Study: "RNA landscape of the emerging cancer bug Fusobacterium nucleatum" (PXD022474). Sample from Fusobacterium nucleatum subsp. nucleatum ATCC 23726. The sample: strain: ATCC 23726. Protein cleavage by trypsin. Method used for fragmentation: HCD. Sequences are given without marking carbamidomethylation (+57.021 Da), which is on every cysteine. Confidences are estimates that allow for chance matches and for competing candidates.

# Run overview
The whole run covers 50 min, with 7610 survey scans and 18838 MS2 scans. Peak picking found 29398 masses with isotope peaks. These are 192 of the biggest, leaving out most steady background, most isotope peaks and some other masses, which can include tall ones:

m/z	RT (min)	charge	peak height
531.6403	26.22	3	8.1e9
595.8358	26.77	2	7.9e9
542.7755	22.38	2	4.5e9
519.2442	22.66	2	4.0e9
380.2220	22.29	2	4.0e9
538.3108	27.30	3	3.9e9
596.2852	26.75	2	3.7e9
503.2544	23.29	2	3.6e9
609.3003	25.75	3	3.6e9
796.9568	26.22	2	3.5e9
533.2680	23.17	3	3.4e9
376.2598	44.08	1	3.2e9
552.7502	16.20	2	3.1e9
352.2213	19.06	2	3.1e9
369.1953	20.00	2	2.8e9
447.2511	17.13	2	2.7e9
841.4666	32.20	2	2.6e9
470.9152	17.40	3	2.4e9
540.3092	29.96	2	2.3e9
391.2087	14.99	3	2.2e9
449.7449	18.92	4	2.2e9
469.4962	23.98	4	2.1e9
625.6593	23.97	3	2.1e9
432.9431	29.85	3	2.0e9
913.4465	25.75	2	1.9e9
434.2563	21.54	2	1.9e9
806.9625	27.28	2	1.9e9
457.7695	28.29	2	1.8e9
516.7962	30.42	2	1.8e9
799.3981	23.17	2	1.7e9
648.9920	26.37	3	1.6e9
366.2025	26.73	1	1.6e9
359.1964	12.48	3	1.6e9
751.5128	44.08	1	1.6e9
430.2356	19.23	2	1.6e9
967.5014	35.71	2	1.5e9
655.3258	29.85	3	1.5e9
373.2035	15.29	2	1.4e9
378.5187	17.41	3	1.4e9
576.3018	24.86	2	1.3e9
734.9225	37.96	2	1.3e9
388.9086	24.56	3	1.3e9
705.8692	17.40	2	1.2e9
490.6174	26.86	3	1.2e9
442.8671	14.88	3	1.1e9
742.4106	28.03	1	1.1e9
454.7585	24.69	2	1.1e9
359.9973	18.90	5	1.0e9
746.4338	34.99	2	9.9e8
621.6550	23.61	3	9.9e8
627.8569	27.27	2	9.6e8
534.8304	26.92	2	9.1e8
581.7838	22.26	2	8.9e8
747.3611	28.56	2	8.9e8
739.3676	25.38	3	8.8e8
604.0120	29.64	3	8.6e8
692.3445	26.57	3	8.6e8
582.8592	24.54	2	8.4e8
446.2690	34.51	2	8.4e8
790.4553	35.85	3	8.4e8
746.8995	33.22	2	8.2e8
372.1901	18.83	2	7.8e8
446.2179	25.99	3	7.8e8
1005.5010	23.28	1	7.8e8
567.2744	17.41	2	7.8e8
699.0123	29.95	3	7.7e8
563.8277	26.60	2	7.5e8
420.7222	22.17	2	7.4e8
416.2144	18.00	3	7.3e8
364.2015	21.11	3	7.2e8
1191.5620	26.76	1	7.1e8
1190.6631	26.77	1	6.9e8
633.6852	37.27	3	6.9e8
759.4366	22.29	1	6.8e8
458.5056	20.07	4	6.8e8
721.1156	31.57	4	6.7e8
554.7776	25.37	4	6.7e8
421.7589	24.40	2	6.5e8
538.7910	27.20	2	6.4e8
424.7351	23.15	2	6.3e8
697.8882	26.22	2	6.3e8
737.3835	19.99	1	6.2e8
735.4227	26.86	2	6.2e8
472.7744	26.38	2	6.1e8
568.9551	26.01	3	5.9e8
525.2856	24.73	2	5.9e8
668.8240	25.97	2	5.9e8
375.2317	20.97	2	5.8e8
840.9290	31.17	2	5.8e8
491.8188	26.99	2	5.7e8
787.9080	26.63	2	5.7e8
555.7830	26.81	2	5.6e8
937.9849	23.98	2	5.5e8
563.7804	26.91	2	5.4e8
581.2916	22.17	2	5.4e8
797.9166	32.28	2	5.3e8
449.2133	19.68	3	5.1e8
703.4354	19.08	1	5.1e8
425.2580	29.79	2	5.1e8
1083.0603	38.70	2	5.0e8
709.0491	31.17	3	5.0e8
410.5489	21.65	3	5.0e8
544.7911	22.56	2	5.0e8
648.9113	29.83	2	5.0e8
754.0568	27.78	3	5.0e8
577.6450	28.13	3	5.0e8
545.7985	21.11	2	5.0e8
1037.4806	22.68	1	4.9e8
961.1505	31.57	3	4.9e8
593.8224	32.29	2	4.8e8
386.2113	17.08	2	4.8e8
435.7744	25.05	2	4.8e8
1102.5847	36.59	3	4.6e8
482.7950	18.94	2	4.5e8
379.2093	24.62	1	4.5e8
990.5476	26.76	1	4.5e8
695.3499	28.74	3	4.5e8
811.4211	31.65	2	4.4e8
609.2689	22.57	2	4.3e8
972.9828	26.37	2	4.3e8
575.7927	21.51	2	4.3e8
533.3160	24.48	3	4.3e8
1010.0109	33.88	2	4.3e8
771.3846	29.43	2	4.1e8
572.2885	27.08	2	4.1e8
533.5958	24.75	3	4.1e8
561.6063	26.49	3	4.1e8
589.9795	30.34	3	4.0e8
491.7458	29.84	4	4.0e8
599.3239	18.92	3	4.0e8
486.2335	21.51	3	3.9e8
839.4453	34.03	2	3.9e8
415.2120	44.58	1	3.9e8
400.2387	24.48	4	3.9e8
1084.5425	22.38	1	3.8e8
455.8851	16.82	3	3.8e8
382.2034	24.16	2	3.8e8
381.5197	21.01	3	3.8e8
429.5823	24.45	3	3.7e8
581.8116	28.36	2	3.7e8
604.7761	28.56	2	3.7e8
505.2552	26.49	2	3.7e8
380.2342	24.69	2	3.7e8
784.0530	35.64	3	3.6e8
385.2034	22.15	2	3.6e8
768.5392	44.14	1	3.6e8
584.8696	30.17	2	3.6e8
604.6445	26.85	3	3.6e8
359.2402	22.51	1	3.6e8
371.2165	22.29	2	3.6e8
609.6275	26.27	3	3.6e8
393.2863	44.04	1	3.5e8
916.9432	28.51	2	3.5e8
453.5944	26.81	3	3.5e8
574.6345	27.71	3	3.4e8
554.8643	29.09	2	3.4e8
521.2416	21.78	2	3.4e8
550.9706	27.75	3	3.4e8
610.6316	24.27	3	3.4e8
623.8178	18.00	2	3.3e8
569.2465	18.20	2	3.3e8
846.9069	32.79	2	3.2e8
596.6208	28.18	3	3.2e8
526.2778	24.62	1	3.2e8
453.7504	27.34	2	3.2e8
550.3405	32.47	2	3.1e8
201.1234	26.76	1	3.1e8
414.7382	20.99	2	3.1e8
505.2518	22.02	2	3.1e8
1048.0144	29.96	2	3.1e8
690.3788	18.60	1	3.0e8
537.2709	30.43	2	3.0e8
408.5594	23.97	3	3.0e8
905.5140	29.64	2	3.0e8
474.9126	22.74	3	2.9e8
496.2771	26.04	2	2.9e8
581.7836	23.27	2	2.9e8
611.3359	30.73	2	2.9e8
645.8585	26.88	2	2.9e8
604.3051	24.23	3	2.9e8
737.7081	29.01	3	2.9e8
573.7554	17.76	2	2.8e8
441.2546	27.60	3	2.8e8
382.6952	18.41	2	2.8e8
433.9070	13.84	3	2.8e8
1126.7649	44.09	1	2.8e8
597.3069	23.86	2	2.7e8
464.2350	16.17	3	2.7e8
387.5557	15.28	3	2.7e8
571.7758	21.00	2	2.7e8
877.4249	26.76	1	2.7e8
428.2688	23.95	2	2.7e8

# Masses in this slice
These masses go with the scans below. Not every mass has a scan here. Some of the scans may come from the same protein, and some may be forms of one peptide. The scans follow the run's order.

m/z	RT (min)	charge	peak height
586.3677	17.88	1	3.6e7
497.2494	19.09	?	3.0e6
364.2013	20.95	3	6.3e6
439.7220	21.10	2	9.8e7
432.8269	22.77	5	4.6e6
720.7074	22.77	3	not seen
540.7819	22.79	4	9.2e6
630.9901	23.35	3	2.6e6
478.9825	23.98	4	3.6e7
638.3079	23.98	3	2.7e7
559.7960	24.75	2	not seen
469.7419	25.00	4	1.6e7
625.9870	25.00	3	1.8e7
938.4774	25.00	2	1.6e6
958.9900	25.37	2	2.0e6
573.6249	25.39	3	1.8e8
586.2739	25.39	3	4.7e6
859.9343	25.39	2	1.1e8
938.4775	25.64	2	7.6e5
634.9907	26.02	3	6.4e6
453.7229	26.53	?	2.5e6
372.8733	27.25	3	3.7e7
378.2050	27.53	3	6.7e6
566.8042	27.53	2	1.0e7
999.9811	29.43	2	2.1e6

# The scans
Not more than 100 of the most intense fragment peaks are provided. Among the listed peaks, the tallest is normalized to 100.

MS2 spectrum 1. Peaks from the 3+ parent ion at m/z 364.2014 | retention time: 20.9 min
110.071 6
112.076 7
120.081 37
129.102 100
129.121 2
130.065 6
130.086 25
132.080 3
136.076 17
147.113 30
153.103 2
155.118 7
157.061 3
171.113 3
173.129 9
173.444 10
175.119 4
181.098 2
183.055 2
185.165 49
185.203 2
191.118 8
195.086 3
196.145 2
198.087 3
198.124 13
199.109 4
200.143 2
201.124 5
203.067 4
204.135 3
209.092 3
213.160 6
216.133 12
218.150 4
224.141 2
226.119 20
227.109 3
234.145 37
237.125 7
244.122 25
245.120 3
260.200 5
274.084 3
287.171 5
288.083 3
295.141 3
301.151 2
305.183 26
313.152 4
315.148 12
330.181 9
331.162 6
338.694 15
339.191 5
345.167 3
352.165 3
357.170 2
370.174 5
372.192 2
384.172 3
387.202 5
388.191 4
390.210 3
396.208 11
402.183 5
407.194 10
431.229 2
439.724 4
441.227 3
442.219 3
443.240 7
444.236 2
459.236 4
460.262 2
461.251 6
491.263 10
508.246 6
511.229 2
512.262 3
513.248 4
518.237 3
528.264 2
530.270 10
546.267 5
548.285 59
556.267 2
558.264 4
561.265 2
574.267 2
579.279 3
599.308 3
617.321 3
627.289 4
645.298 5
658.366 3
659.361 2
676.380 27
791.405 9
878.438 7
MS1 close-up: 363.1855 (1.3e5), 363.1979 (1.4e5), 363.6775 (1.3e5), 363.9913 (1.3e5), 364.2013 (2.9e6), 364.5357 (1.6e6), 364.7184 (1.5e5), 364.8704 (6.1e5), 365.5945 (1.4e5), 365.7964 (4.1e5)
Interpretation: VLSDKGWASK
Probability correct: 99%
Other possibilities: -
Ions assigned:
129.102,y1-18
548.285,y5
185.165,a2
234.145,y2
147.113,y1
676.380,y6
305.183,y3
130.086,y1-17
338.694,y6^2+
315.148,GWA internal
216.133,y2-18
396.208,y7^2+
491.263,y4
530.270,y5-18
173.129,LS-28 internal
330.181,y6-17^2+
791.405,y7
878.438,y8
443.240,KGWA internal
331.162,SDK internal
213.160,b2
387.202,y7-18^2+
201.124,LS internal
287.171,y3-18
439.724,y8^2+
313.152,SDK-18 internal
203.067,SD internal
658.366,y6-18
301.151,DKG internal

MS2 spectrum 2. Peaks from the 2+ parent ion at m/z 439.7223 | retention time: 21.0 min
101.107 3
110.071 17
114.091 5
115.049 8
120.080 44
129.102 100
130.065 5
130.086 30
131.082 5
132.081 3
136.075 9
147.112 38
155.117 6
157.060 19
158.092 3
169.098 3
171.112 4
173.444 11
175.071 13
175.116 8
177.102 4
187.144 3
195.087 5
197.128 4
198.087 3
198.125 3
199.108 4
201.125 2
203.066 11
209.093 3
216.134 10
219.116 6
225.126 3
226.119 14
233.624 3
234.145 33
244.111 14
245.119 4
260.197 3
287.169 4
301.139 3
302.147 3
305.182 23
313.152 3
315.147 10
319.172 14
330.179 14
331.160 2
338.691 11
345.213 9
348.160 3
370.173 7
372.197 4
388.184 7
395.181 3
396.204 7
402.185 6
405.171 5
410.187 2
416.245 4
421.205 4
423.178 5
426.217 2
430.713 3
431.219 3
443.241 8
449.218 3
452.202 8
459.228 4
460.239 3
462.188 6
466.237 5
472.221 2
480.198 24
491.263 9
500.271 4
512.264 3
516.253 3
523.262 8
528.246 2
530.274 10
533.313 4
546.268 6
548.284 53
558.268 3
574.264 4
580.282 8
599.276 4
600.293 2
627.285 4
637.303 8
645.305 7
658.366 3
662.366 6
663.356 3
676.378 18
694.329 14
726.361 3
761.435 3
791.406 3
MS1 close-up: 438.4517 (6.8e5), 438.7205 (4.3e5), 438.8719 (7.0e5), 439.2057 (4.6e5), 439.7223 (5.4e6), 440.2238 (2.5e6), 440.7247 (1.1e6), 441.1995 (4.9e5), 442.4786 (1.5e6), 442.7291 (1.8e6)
Against scan 1, this peptide measures about 212.15 Da lighter. Shared peaks include scan 1's y2, y3, y4, y5, y6, y6^2+, y7 and y7^2+.
Interpretation: SDKGWASK
Probability correct: 99%
Other possibilities: -
Ions assigned:
129.102,y1-18
548.284,y5
147.112,y1
234.145,y2
130.086,y1-17
305.182,y3
676.378,y6
330.179,y6-17^2+
175.071,a2
203.066,b2
338.691,y6^2+
216.134,y2-18
530.274,y5-18
315.147,GWA internal
491.263,y4
443.241,KGWA internal
370.173,b4-18
388.184,b4
396.204,y7^2+
645.305,b6
546.268,a5
287.169,y3-18
574.264,b5
627.285,b6-18
791.406,y7
658.366,y6-18
313.152,b3-18
101.107,immonium K
430.713,parent-18^2+
331.160,b3

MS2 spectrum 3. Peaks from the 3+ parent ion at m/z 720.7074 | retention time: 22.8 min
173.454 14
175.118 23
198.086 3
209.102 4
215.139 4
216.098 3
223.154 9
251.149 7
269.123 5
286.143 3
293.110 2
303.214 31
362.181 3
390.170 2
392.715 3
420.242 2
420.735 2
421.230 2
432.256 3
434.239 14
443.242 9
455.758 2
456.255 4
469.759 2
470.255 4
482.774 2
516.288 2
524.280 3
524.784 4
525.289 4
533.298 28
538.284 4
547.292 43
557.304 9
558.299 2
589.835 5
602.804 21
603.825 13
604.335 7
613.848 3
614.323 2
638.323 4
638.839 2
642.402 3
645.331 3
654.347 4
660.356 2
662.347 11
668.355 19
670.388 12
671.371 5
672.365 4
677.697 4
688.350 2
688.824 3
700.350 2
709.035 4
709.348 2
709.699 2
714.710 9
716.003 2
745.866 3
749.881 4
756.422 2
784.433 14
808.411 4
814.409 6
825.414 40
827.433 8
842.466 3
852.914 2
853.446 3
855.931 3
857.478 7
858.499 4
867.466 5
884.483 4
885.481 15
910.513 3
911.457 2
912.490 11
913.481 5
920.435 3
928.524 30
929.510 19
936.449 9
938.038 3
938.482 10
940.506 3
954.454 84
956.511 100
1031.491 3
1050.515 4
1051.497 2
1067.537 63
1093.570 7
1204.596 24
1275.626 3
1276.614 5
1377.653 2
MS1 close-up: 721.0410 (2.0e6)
Interpretation: ERGITINTAHIEYETEKR
Probability correct: 98%
Other possibilities: -
Ions assigned:
956.511,b9
954.454,y7
1067.537,y8
547.292,b10^2+
825.414,y6
303.214,y2
928.524,a9
533.298,y4
1204.596,y9
175.118,y1
602.804,y9^2+
668.355,b12^2+
885.481,b8
784.433,b7
434.239,b8-18^2+
603.825,b11^2+
670.388,b6
662.347,y5
443.242,b8^2+
223.154,HI-28 internal
936.449,y7-18
557.304,b5
714.710,parent-18^3+
251.149,HI internal
1093.570,b10
857.478,a8
814.409,b14^2+
269.123,b2-17
867.466,b8-18
456.255,b4
1050.515,y8-17
215.139,IT internal
470.255,b9-17^2+
638.323,y10^2+
749.881,b13^2+
538.284,b10-18^2+
209.102,AH internal
198.086,NT-18 internal
1275.626,y10
432.256,y3
920.435,b16-18^2+
216.098,NT internal
392.715,b7^2+
855.931,b15-18^2+
745.866,y12^2+
469.759,b9-18^2+

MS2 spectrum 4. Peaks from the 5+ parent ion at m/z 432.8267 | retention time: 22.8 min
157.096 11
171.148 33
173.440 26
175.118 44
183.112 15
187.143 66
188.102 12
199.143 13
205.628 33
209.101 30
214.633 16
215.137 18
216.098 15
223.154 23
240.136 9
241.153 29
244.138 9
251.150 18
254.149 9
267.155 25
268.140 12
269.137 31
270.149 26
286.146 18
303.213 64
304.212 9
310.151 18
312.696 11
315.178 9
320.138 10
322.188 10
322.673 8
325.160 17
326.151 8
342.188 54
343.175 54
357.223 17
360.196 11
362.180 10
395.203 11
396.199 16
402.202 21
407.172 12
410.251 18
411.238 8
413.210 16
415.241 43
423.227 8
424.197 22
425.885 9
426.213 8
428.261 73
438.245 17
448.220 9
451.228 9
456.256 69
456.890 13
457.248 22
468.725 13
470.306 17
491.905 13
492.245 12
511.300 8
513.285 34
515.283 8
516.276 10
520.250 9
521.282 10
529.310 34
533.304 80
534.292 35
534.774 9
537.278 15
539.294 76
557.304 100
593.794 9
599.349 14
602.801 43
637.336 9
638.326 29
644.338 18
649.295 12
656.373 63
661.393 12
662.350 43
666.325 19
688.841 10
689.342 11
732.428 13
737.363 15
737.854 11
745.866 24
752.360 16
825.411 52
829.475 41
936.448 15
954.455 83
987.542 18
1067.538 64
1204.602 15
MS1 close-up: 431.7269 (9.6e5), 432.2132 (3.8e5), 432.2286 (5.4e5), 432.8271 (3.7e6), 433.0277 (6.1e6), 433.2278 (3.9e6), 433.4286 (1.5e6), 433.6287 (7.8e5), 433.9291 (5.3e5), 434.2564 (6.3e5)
The same neutral mass as scan 3, at another charge and at about the same time. Recurring here: that scan's y5, y6, y7, y8, y9, y9^2+, y10^2+ and y12^2+.
Interpretation: ERGITINTAHIEYETEKR
Probability correct: 99%
Other possibilities: -
Ions assigned:
557.304,b5
954.455,y7
533.304,y4
539.294,b5-18
428.261,a4
456.256,b4
187.143,IT-28 internal
1067.538,y8
303.213,y2
343.175,b3
825.411,y6
175.118,y1
662.350,y5
602.801,y9^2+
529.310,a5
638.326,y10^2+
270.149,b5-18^2+
267.155,y4^2+
745.866,y12^2+
223.154,HI-28 internal
424.197,NTAH internal
402.202,y9^3+
644.338,y5-18
215.137,IT internal
286.146,b2
251.150,HI internal
310.151,TAH internal
325.160,b3-18
438.245,b4-18
413.210,y6^2+
216.098,NT internal
936.448,y7-18
1204.602,y9
737.363,y12-17^2+
468.725,y7-18^2+
188.102,NT-28 internal
268.140,b2-18
689.342,y11^2+ 13C
322.188,AHI internal
688.841,y11^2+
516.276,y4-17
451.228,AHIE internal
593.794,y9-18^2+
315.178,a3
425.885,y10^3+
322.673,y5-18^2+
515.283,y4-18
326.151,b3-17

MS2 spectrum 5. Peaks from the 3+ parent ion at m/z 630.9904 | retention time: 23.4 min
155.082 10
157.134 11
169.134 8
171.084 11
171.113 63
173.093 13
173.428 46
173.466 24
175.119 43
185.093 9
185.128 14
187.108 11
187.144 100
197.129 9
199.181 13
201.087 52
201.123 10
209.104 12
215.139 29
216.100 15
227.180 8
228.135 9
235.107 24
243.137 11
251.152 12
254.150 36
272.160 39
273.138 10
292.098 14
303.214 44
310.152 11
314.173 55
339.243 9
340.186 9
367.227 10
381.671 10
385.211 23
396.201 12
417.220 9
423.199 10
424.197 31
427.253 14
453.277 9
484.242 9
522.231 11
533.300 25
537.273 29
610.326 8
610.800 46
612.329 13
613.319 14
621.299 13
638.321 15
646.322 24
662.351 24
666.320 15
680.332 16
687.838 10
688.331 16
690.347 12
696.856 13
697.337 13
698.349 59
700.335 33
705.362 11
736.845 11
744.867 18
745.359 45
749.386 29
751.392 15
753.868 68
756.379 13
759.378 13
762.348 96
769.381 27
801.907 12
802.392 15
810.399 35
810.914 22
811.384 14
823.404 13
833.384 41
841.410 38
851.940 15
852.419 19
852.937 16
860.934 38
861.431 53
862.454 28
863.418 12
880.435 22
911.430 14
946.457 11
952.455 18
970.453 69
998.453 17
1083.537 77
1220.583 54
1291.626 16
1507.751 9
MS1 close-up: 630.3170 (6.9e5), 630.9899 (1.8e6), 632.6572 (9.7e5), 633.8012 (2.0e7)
Interpretation: unidentified

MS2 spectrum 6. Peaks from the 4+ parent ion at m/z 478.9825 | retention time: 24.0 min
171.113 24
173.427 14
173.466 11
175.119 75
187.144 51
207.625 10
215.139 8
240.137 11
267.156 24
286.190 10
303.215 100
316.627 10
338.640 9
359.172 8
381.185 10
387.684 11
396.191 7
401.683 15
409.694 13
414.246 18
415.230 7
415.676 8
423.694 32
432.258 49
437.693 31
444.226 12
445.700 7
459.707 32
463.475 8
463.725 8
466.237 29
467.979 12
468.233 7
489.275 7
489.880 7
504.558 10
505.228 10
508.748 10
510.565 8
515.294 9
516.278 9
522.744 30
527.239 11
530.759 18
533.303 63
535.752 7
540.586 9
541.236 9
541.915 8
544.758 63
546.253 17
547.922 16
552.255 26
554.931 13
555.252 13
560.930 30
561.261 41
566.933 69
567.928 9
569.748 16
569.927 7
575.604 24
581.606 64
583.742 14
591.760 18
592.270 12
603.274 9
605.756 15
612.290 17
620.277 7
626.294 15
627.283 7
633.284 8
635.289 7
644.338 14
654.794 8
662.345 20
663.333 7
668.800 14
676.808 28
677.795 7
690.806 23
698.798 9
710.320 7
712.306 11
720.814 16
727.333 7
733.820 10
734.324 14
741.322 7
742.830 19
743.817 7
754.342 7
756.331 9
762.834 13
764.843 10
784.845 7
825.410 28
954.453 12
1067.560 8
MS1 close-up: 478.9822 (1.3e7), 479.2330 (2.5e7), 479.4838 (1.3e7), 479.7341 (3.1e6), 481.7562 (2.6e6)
Interpretation: not identified

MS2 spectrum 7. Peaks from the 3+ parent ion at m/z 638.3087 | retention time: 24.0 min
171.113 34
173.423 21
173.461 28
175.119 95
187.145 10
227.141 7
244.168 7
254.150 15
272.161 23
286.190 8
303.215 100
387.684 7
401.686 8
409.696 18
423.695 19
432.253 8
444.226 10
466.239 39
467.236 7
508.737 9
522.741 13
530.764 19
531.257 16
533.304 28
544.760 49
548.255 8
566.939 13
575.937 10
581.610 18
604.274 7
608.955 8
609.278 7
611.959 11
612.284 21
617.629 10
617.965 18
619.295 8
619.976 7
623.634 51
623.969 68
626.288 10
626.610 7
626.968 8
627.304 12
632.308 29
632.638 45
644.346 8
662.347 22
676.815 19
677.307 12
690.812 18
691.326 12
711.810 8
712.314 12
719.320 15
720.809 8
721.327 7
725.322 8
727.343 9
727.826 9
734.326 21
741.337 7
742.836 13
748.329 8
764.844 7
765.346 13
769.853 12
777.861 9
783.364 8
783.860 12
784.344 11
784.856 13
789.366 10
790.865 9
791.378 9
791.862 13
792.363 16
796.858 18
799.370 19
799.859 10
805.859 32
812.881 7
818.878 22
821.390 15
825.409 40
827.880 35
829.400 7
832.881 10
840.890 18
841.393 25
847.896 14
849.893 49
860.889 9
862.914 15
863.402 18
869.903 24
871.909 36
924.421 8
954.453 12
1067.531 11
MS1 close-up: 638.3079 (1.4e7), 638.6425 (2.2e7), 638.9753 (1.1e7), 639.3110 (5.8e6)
Interpretation: not identified

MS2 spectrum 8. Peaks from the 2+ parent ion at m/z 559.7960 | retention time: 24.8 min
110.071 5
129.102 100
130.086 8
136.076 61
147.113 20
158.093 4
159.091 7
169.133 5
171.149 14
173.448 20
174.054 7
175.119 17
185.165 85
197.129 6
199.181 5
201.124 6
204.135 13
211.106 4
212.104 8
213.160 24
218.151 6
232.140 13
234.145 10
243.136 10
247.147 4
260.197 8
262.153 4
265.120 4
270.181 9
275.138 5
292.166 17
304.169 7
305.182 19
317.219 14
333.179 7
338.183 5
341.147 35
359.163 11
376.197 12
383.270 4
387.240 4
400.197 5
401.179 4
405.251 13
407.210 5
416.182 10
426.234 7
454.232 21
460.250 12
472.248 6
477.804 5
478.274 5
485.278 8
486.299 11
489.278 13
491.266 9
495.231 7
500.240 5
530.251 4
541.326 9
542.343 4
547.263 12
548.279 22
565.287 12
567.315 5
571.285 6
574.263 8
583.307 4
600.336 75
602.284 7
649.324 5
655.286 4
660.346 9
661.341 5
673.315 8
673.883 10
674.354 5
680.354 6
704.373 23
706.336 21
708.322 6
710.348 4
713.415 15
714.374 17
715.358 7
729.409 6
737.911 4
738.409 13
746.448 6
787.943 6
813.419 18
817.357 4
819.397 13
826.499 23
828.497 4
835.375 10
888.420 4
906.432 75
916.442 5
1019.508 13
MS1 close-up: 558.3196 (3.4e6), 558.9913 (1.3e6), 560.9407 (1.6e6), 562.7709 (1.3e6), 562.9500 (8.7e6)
Compared with scan 1, this peptide measures about 28.00 Da heavier. Shared peaks include that scan's b2, y1, y2, y3, y4 and y5. Shifted by that mass: scan 1's y6 to 704.373, y7 to 819.397, y8 to 906.432.
Interpretation: VLSDK(fo)GWASK
Probability correct: 90%
Other possibilities: -
Ions assigned:
129.102,y1-18
185.165,a2
906.432,y8
213.160,b2
704.373,y6
548.279,y5
147.113,y1
305.182,y3
819.397,y7
1019.508,y9
234.145,y2
491.266,y4
130.086,y1-17
159.091,immonium W
400.197,K(fo)GW internal
888.420,y8-18

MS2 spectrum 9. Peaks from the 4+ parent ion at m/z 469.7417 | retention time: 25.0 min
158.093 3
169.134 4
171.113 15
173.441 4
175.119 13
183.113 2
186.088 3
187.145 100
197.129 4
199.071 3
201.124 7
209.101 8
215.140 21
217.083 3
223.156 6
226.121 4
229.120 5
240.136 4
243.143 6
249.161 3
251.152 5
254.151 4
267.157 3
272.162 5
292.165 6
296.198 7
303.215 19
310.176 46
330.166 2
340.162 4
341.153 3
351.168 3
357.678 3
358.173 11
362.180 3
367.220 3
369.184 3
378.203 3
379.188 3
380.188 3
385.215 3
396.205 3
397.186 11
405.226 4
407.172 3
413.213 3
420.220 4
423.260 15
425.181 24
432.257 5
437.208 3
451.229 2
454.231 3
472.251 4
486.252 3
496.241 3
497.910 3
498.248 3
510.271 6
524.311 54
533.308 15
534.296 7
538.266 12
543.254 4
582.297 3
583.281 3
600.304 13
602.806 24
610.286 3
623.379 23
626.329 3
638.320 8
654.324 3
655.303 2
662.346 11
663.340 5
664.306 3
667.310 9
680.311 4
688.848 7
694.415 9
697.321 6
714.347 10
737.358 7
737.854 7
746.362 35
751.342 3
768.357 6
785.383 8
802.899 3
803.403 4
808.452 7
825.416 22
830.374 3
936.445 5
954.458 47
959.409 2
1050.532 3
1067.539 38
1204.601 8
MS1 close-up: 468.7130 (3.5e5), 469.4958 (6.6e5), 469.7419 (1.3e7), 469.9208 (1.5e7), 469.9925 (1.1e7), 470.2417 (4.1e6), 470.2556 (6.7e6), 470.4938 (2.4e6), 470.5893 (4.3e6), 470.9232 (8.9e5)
Compared with scan 4, the neutral mass is about 284.16 Da lighter. Recurring here: scan 4's y6, y6^2+, y7, y8, y9, y9^2+, y10^2+ and y11^2+.
Interpretation: GITIN(deam)TAHIEYETEKR
Probability correct: 99%
Other possibilities: -
Ions assigned:
954.458,y7
1067.539,y8
746.362,y12^2+
425.181,N(deam)TAH internal
602.806,y9^2+
825.416,y6
303.215,y2
533.308,y4
171.113,b2
175.119,y1
662.346,y5
714.347,b13-17^2+
638.320,y10^2+
1204.601,y9
688.848,y11^2+
737.854,y12-17^2+
737.358,y12-18^2+
936.445,y7-18
432.257,y3
272.162,b3
803.403,y13^2+ 13C
254.151,b3-18
802.899,y13^2+
498.248,y12^3+ 13C
267.157,y4^2+
158.093,y1-17
396.205,b8-18^2+
497.910,y12^3+
413.213,y6^2+
330.166,TIN(deam) internal
451.229,AHIE internal

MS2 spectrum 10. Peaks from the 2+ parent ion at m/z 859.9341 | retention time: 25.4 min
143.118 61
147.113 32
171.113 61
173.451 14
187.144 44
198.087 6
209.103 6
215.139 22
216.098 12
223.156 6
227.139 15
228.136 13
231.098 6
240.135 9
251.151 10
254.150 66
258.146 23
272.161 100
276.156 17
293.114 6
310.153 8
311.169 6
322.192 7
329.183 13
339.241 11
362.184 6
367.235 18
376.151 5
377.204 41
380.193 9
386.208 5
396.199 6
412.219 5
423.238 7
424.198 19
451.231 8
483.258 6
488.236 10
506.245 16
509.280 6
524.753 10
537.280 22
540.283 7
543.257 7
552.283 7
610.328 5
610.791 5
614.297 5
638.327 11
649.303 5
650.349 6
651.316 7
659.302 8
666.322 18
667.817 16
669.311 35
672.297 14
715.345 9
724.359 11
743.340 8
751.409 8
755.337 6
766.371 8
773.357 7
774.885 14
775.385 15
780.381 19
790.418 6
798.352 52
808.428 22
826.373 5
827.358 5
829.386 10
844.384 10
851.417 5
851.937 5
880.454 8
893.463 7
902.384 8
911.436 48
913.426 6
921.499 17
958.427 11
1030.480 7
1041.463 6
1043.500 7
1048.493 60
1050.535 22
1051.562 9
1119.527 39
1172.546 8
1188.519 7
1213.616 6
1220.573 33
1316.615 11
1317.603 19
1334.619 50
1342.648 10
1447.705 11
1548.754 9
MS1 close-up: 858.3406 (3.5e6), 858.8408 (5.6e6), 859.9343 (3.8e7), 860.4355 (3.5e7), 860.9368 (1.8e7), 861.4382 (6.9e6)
Relative to scan 9, this peptide measures about 157.08 Da lighter. Recurring here: scan 9's b2 and b3. Moved by the same mass, divided by the ion's charge: scan 9's y12^2+ to 667.817 (y11^2+ here), y13^2+ to 724.359 (y12^2+ here).
Interpretation: GITINTAHIEYETEK
Probability correct: 99%
Other possibilities: -
Ions assigned:
272.161,b3
254.150,b3-18
143.118,a2
171.113,b2
1048.493,y8
798.352,y6
1334.619,y11
911.436,y7
187.144,IT-28 internal
377.204,y3
1119.527,y9
669.311,y5
1220.573,y10
147.113,y1
258.146,y2-18
215.139,IT internal
808.428,b8
1317.603,y11-17
367.235,b4-18
276.156,y2
921.499,b9
667.817,y11^2+
506.245,y4
775.385,y13^2+ 13C
774.885,y13^2+
329.183,TIN internal
228.136,IN internal
216.098,NT internal
724.359,y12^2+
1447.705,y12
1316.615,y11-18
524.753,y8^2+
251.151,HI internal
1342.648,b12
488.236,y4-18
380.193,HIE internal
1548.754,y13
715.345,y12-18^2+
310.153,TAH internal
659.302,y11-17^2+
451.231,AHIE internal
766.371,y13-17^2+
543.257,HIEY internal
1030.480,y8-18
231.098,ET internal
223.156,HI-28 internal
362.184,HIE-18 internal
293.114,EY internal
1213.616,b11
311.169,TIN-18 internal
790.418,b8-18
396.199,b8-17^2+
198.087,NT-18 internal
209.103,AH internal
851.417,parent-17^2+
610.791,y10^2+

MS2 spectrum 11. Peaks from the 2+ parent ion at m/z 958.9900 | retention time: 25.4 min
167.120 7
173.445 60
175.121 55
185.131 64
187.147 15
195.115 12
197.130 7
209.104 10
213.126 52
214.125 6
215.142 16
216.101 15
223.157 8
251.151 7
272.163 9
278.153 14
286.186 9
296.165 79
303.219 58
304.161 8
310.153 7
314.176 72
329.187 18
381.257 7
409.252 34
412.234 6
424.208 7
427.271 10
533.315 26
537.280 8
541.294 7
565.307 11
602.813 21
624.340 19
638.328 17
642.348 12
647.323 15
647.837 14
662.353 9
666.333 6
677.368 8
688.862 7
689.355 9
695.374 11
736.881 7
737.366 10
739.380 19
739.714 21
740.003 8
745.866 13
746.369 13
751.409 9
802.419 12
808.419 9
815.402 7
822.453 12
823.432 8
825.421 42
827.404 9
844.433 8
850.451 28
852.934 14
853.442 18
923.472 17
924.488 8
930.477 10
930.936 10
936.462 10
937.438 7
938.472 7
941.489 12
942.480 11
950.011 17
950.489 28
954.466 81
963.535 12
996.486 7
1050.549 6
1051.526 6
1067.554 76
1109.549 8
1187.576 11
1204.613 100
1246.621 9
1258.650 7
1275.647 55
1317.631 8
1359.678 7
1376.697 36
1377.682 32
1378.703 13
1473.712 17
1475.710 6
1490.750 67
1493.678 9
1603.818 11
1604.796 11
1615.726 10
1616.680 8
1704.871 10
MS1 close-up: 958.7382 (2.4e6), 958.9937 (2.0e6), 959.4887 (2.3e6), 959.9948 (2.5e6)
Compared with scan 9, this peptide measures about 41.03 Da heavier. Recurring here: that scan's y5, y6, y7, y8, y9, y9^2+, y10^2+ and y11^2+.
Interpretation: (ac)-GITINTAHIEYETEKR
Probability correct: 85%
Other possibilities: -
Ions assigned:
1204.613,y9
954.466,y7
296.165,b3-18
1067.554,y8
314.176,b3
1490.750,y12
185.131,a2
303.219,y2
1275.647,y10
175.121,y1
213.126,b2
825.421,y6
1376.697,y11
409.252,b4-18
850.451,b8
950.489,parent-17^2+
533.315,y4
602.813,y9^2+
624.340,b6-18
853.442,y14^2+ 13C
329.187,TIN internal
1473.712,y12-17
638.328,y10^2+
950.011,parent-18^2+
215.142,IT internal
187.147,IT-28 internal
216.101,NT internal
852.934,y14^2+
746.369,y12^2+ 13C
745.866,y12^2+
822.453,a8
642.348,b6
195.115,b2-18
802.419,y13^2+
963.535,b9
1187.576,y9-17
695.374,b7-18
1603.818,y13
936.462,y7-18
1704.871,y14
209.104,AH internal
737.366,y12-17^2+
662.353,y5
286.186,y2-17
223.157,HI-28 internal
844.433,y14-17^2+
251.151,HI internal
1359.678,y11-17
541.294,b5
197.130,IT-18 internal
736.881,y12-18^2+
688.862,y11^2+
937.438,y7-17
310.153,TAH internal

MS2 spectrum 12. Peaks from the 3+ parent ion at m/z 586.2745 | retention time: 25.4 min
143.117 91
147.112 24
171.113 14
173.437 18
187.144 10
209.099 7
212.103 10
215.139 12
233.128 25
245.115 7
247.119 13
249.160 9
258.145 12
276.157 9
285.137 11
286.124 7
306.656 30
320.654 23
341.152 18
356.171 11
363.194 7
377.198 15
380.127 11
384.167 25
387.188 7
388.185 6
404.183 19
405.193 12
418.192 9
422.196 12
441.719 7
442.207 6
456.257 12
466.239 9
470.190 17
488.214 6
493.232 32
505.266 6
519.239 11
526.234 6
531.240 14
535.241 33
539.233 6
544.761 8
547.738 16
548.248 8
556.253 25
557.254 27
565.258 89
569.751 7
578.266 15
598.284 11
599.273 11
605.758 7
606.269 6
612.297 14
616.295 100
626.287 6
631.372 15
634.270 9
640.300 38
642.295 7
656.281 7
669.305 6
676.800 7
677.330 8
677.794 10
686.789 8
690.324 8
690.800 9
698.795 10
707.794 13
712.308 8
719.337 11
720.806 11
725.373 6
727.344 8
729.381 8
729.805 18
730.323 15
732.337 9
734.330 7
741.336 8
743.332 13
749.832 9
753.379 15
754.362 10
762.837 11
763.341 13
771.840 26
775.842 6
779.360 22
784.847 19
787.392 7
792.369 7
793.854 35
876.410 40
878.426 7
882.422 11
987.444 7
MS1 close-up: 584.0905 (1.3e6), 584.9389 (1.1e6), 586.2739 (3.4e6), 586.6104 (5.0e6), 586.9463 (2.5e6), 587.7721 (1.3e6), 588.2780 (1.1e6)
Relative to scan 10, this peptide measures about 37.95 Da heavier. Shared peaks include scan 10's b2, y1, y2, y3 and y5. Shifted by that mass, divided by the ion's charge: scan 10's y11^2+ to 686.789, y12^2+ to 743.332, y13^2+ to 793.854.
Interpretation: GITINTAHIEYETEK + a calcium ion in place of two protons (+37.947 Da) (site open)
Probability correct: 90%
Other possibilities: -
Ions assigned:
143.117,a2
793.854,y13^2+
147.112,y1
784.847,y13-18^2+
377.198,y3
171.113,b2
743.332,y12^2+
258.145,y2-18
677.794,y11-18^2+
690.800,b12^2+
732.337,b13-18^2+
276.157,y2
686.789,y11^2+
741.336,b13^2+
544.761,b10^2+
245.115,y4-17^2+
734.330,y12-18^2+
669.305,y5
626.287,b11^2+

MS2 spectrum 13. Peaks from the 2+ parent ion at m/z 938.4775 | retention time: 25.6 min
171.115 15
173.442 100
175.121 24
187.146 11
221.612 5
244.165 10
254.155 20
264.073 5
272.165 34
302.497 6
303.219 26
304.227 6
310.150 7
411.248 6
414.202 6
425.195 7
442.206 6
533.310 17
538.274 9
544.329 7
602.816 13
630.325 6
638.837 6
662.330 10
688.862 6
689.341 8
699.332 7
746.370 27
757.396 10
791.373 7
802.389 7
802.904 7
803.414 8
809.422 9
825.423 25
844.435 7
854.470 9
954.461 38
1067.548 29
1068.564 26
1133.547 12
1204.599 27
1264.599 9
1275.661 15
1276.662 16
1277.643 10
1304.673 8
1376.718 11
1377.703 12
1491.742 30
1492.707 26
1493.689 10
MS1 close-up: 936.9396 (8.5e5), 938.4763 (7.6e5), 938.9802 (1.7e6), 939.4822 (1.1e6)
Same neutral mass as scan 9, at another charge. The peaks in common include that scan's y6, y7, y8, y9, y9^2+, y11^2+, y12^2+ and y13^2+.
Interpretation: GITIN(deam)TAHIEYETEKR
Probability correct: 90%
Other possibilities: -
Ions assigned:
954.461,y7
272.165,b3
1491.742,y12
1067.548,y8
746.370,y12^2+
1204.599,y9
303.219,y2
825.423,y6
175.121,y1
254.155,b3-18
533.310,y4
1276.662,y10 13C
171.115,b2
1275.661,y10
602.816,y9^2+
1376.718,y11
244.165,a3
809.422,b8
802.904,y13^2+
844.435,y14-18^2+
688.862,y11^2+

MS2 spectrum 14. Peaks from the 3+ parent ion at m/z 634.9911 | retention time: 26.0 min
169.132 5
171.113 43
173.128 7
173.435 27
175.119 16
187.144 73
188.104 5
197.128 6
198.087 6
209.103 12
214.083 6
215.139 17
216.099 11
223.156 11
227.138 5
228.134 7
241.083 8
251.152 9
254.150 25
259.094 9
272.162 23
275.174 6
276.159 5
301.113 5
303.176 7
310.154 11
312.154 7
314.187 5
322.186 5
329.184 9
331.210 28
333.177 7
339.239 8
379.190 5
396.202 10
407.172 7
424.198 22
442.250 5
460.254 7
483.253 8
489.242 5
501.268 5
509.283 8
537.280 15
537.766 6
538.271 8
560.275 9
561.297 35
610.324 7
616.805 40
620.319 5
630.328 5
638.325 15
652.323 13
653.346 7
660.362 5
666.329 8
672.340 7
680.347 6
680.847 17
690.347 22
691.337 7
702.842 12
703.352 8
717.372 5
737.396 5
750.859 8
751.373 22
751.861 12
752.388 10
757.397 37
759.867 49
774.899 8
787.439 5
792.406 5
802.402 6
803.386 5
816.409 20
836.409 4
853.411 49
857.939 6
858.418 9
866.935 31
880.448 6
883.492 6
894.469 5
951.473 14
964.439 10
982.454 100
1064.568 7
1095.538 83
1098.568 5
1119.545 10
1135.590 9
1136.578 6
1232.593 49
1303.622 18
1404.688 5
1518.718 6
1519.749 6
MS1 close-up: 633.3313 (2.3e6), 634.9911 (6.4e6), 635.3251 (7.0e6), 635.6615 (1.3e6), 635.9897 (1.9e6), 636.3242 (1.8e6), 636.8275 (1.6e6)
Compared with scan 13, the neutral mass is about 27.01 Da heavier. Shared peaks include scan 13's b2, b3 and y1. Moved by the same mass, divided by the ion's charge: scan 13's y12^2+ to 759.867, y13^2+ to 816.409.
Interpretation: GITINTAHIEYETEK(fo)R
Probability correct: 90%
Other possibilities: -
Ions assigned:
982.454,y7
1095.538,y8
187.144,IT-28 internal
1232.593,y9
759.867,y12^2+
853.411,y6
171.113,b2
616.805,y9^2+
561.297,y4
866.935,y14^2+
331.210,y2
254.150,b3-18
272.162,b3
690.347,y5
424.198,NTAH internal
816.409,y13^2+
1303.622,y10
215.139,IT internal
175.119,y1
652.323,y10^2+
702.842,y11^2+
209.103,AH internal
216.099,NT internal
223.156,HI-28 internal
310.154,TAH internal
396.202,b8-17^2+
964.439,y7-18
251.152,HI internal
858.418,y14-17^2+
329.184,TIN internal
750.859,y12-18^2+
228.134,IN internal
672.340,y5-18
460.254,y3
1518.718,y12
857.939,y14-18^2+
197.128,IT-18 internal
198.087,NT-18 internal
314.187,y2-17
442.250,y3-18
1404.688,y11
188.104,NT-28 internal

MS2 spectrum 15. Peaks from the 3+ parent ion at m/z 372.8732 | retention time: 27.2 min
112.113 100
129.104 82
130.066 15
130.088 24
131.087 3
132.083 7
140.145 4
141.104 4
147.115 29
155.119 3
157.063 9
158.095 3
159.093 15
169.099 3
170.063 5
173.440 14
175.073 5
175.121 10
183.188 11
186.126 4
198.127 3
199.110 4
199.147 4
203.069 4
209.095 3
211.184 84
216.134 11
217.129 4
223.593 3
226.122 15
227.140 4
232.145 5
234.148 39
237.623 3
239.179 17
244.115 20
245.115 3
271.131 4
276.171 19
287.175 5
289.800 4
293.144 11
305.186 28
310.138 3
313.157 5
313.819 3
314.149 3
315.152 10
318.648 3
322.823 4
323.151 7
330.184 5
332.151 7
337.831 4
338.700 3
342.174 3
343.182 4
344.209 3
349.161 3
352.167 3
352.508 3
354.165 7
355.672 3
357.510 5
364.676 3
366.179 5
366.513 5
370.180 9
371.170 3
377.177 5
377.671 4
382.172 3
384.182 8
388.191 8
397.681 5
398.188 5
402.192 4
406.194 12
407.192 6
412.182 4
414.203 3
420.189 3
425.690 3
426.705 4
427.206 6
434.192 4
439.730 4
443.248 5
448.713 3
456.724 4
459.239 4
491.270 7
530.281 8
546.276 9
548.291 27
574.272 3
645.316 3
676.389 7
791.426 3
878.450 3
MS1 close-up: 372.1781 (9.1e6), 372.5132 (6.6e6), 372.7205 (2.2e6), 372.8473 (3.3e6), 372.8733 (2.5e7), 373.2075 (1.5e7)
Against scan 1, this peptide measures about 26.02 Da heavier. The peaks in common include scan 1's y2, y3, y4, y5, y6, y6^2+, y8 and y8^2+. Moved by the same mass: that scan's b2 to 239.179.
Interpretation: (+26)-VLSDKGWASK
Probability correct: 85%
Other possibilities: -
Ions assigned:
211.184,a2
129.104,y1-18
234.148,y2
147.115,y1
305.186,y3
548.291,y5
130.088,y1-17
276.171,b5-18^2+
239.179,b2
159.093,immonium W
315.152,GWA internal
388.191,SDKG internal
530.281,y5-18
676.389,y6
491.270,y4
443.248,KGWA internal
330.184,y6-17^2+
287.175,y3-18
439.730,y8^2+
237.623,y4-17^2+
338.700,y6^2+
878.450,y8

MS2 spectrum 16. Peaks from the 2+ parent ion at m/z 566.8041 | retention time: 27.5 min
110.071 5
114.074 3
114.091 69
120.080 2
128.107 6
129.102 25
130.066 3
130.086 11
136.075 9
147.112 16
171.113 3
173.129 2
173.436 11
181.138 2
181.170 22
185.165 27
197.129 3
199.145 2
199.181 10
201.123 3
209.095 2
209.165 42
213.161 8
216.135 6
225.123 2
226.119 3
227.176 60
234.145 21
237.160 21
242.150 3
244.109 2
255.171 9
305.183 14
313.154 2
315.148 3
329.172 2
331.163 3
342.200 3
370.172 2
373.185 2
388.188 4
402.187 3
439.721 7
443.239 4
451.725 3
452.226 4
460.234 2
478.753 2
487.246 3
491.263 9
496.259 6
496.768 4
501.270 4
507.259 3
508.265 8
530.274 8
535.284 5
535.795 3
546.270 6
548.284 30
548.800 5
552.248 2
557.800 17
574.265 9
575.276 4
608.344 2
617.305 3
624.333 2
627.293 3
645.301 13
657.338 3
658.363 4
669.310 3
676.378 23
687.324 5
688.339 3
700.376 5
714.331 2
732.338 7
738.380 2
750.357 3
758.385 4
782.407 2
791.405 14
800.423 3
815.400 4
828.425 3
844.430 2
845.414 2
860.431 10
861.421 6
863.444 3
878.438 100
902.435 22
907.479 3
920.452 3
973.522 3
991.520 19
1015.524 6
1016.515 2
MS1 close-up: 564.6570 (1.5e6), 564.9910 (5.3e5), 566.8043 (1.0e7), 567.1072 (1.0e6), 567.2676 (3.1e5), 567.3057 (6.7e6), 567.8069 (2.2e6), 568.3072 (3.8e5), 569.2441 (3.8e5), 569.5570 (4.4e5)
Compared with scan 1, this peptide measures about 42.01 Da heavier. Shared peaks include scan 1's y2, y3, y4, y5, y6, y7, y8 and y8^2+. Moved by the same mass: scan 1's b2 to 255.171.
Interpretation: (ac)-VLSDKGWASK
Probability correct: 85%
Other possibilities: -
Ions assigned:
878.438,y8
114.091,a1
227.176,a2
548.284,y5
129.102,y1-18
676.378,y6
234.145,y2
237.160,b2-18
991.520,y9
557.800,parent-18^2+
147.112,y1
791.405,y7
305.183,y3
130.086,y1-17
860.431,y8-18
255.171,b2
491.263,y4
530.274,y5-18
439.721,y8^2+
861.421,y8-17
496.259,y9^2+
216.135,y2-18
443.239,KGWA internal
658.363,y6-18
331.163,SDK internal
973.522,y9-18
201.123,LS internal
828.425,b7
342.200,b3
624.333,b6-18
173.129,LS-28 internal
244.109,GW internal

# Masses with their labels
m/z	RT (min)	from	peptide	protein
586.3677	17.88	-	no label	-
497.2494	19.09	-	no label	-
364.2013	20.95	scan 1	VLSDKGWASK	tuf
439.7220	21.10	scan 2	SDKGWASK	tuf
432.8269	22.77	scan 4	ERGITINTAHIEYETEKR	tuf
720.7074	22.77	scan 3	ERGITINTAHIEYETEKR	tuf
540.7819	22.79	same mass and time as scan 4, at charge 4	ERGITINTAHIEYETEKR	tuf
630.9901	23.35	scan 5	no label	-
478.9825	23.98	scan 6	no label	-
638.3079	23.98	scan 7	no label	-
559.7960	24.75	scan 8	VLSDK(fo)GWASK	tuf
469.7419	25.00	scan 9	GITIN(deam)TAHIEYETEKR	tuf
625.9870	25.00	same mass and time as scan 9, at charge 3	GITIN(deam)TAHIEYETEKR	tuf
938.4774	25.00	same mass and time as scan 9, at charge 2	GITIN(deam)TAHIEYETEKR	tuf
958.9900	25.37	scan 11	(ac)-GITINTAHIEYETEKR	tuf
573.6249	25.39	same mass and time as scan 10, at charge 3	GITINTAHIEYETEK	tuf
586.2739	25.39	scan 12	GITINTAHIEYETEK + a calcium ion in place of two protons (+37.947 Da) (site open)	tuf
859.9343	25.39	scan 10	GITINTAHIEYETEK	tuf
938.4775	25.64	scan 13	GITIN(deam)TAHIEYETEKR	tuf
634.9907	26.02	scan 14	GITINTAHIEYETEK(fo)R	tuf
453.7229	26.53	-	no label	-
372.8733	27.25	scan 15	(+26)-VLSDKGWASK	tuf
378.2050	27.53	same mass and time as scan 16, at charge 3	(ac)-VLSDKGWASK	tuf
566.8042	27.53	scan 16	(ac)-VLSDKGWASK	tuf
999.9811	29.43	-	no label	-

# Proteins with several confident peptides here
- Scans 1, 2, 3, 4, 8, 9, 10, 11, 12, 13, 14, 15 and 16: 5 peptides of Elongation factor Tu (tuf, Q8R603). These scans cover residues 35-44 and 58-75 of its 394 residues.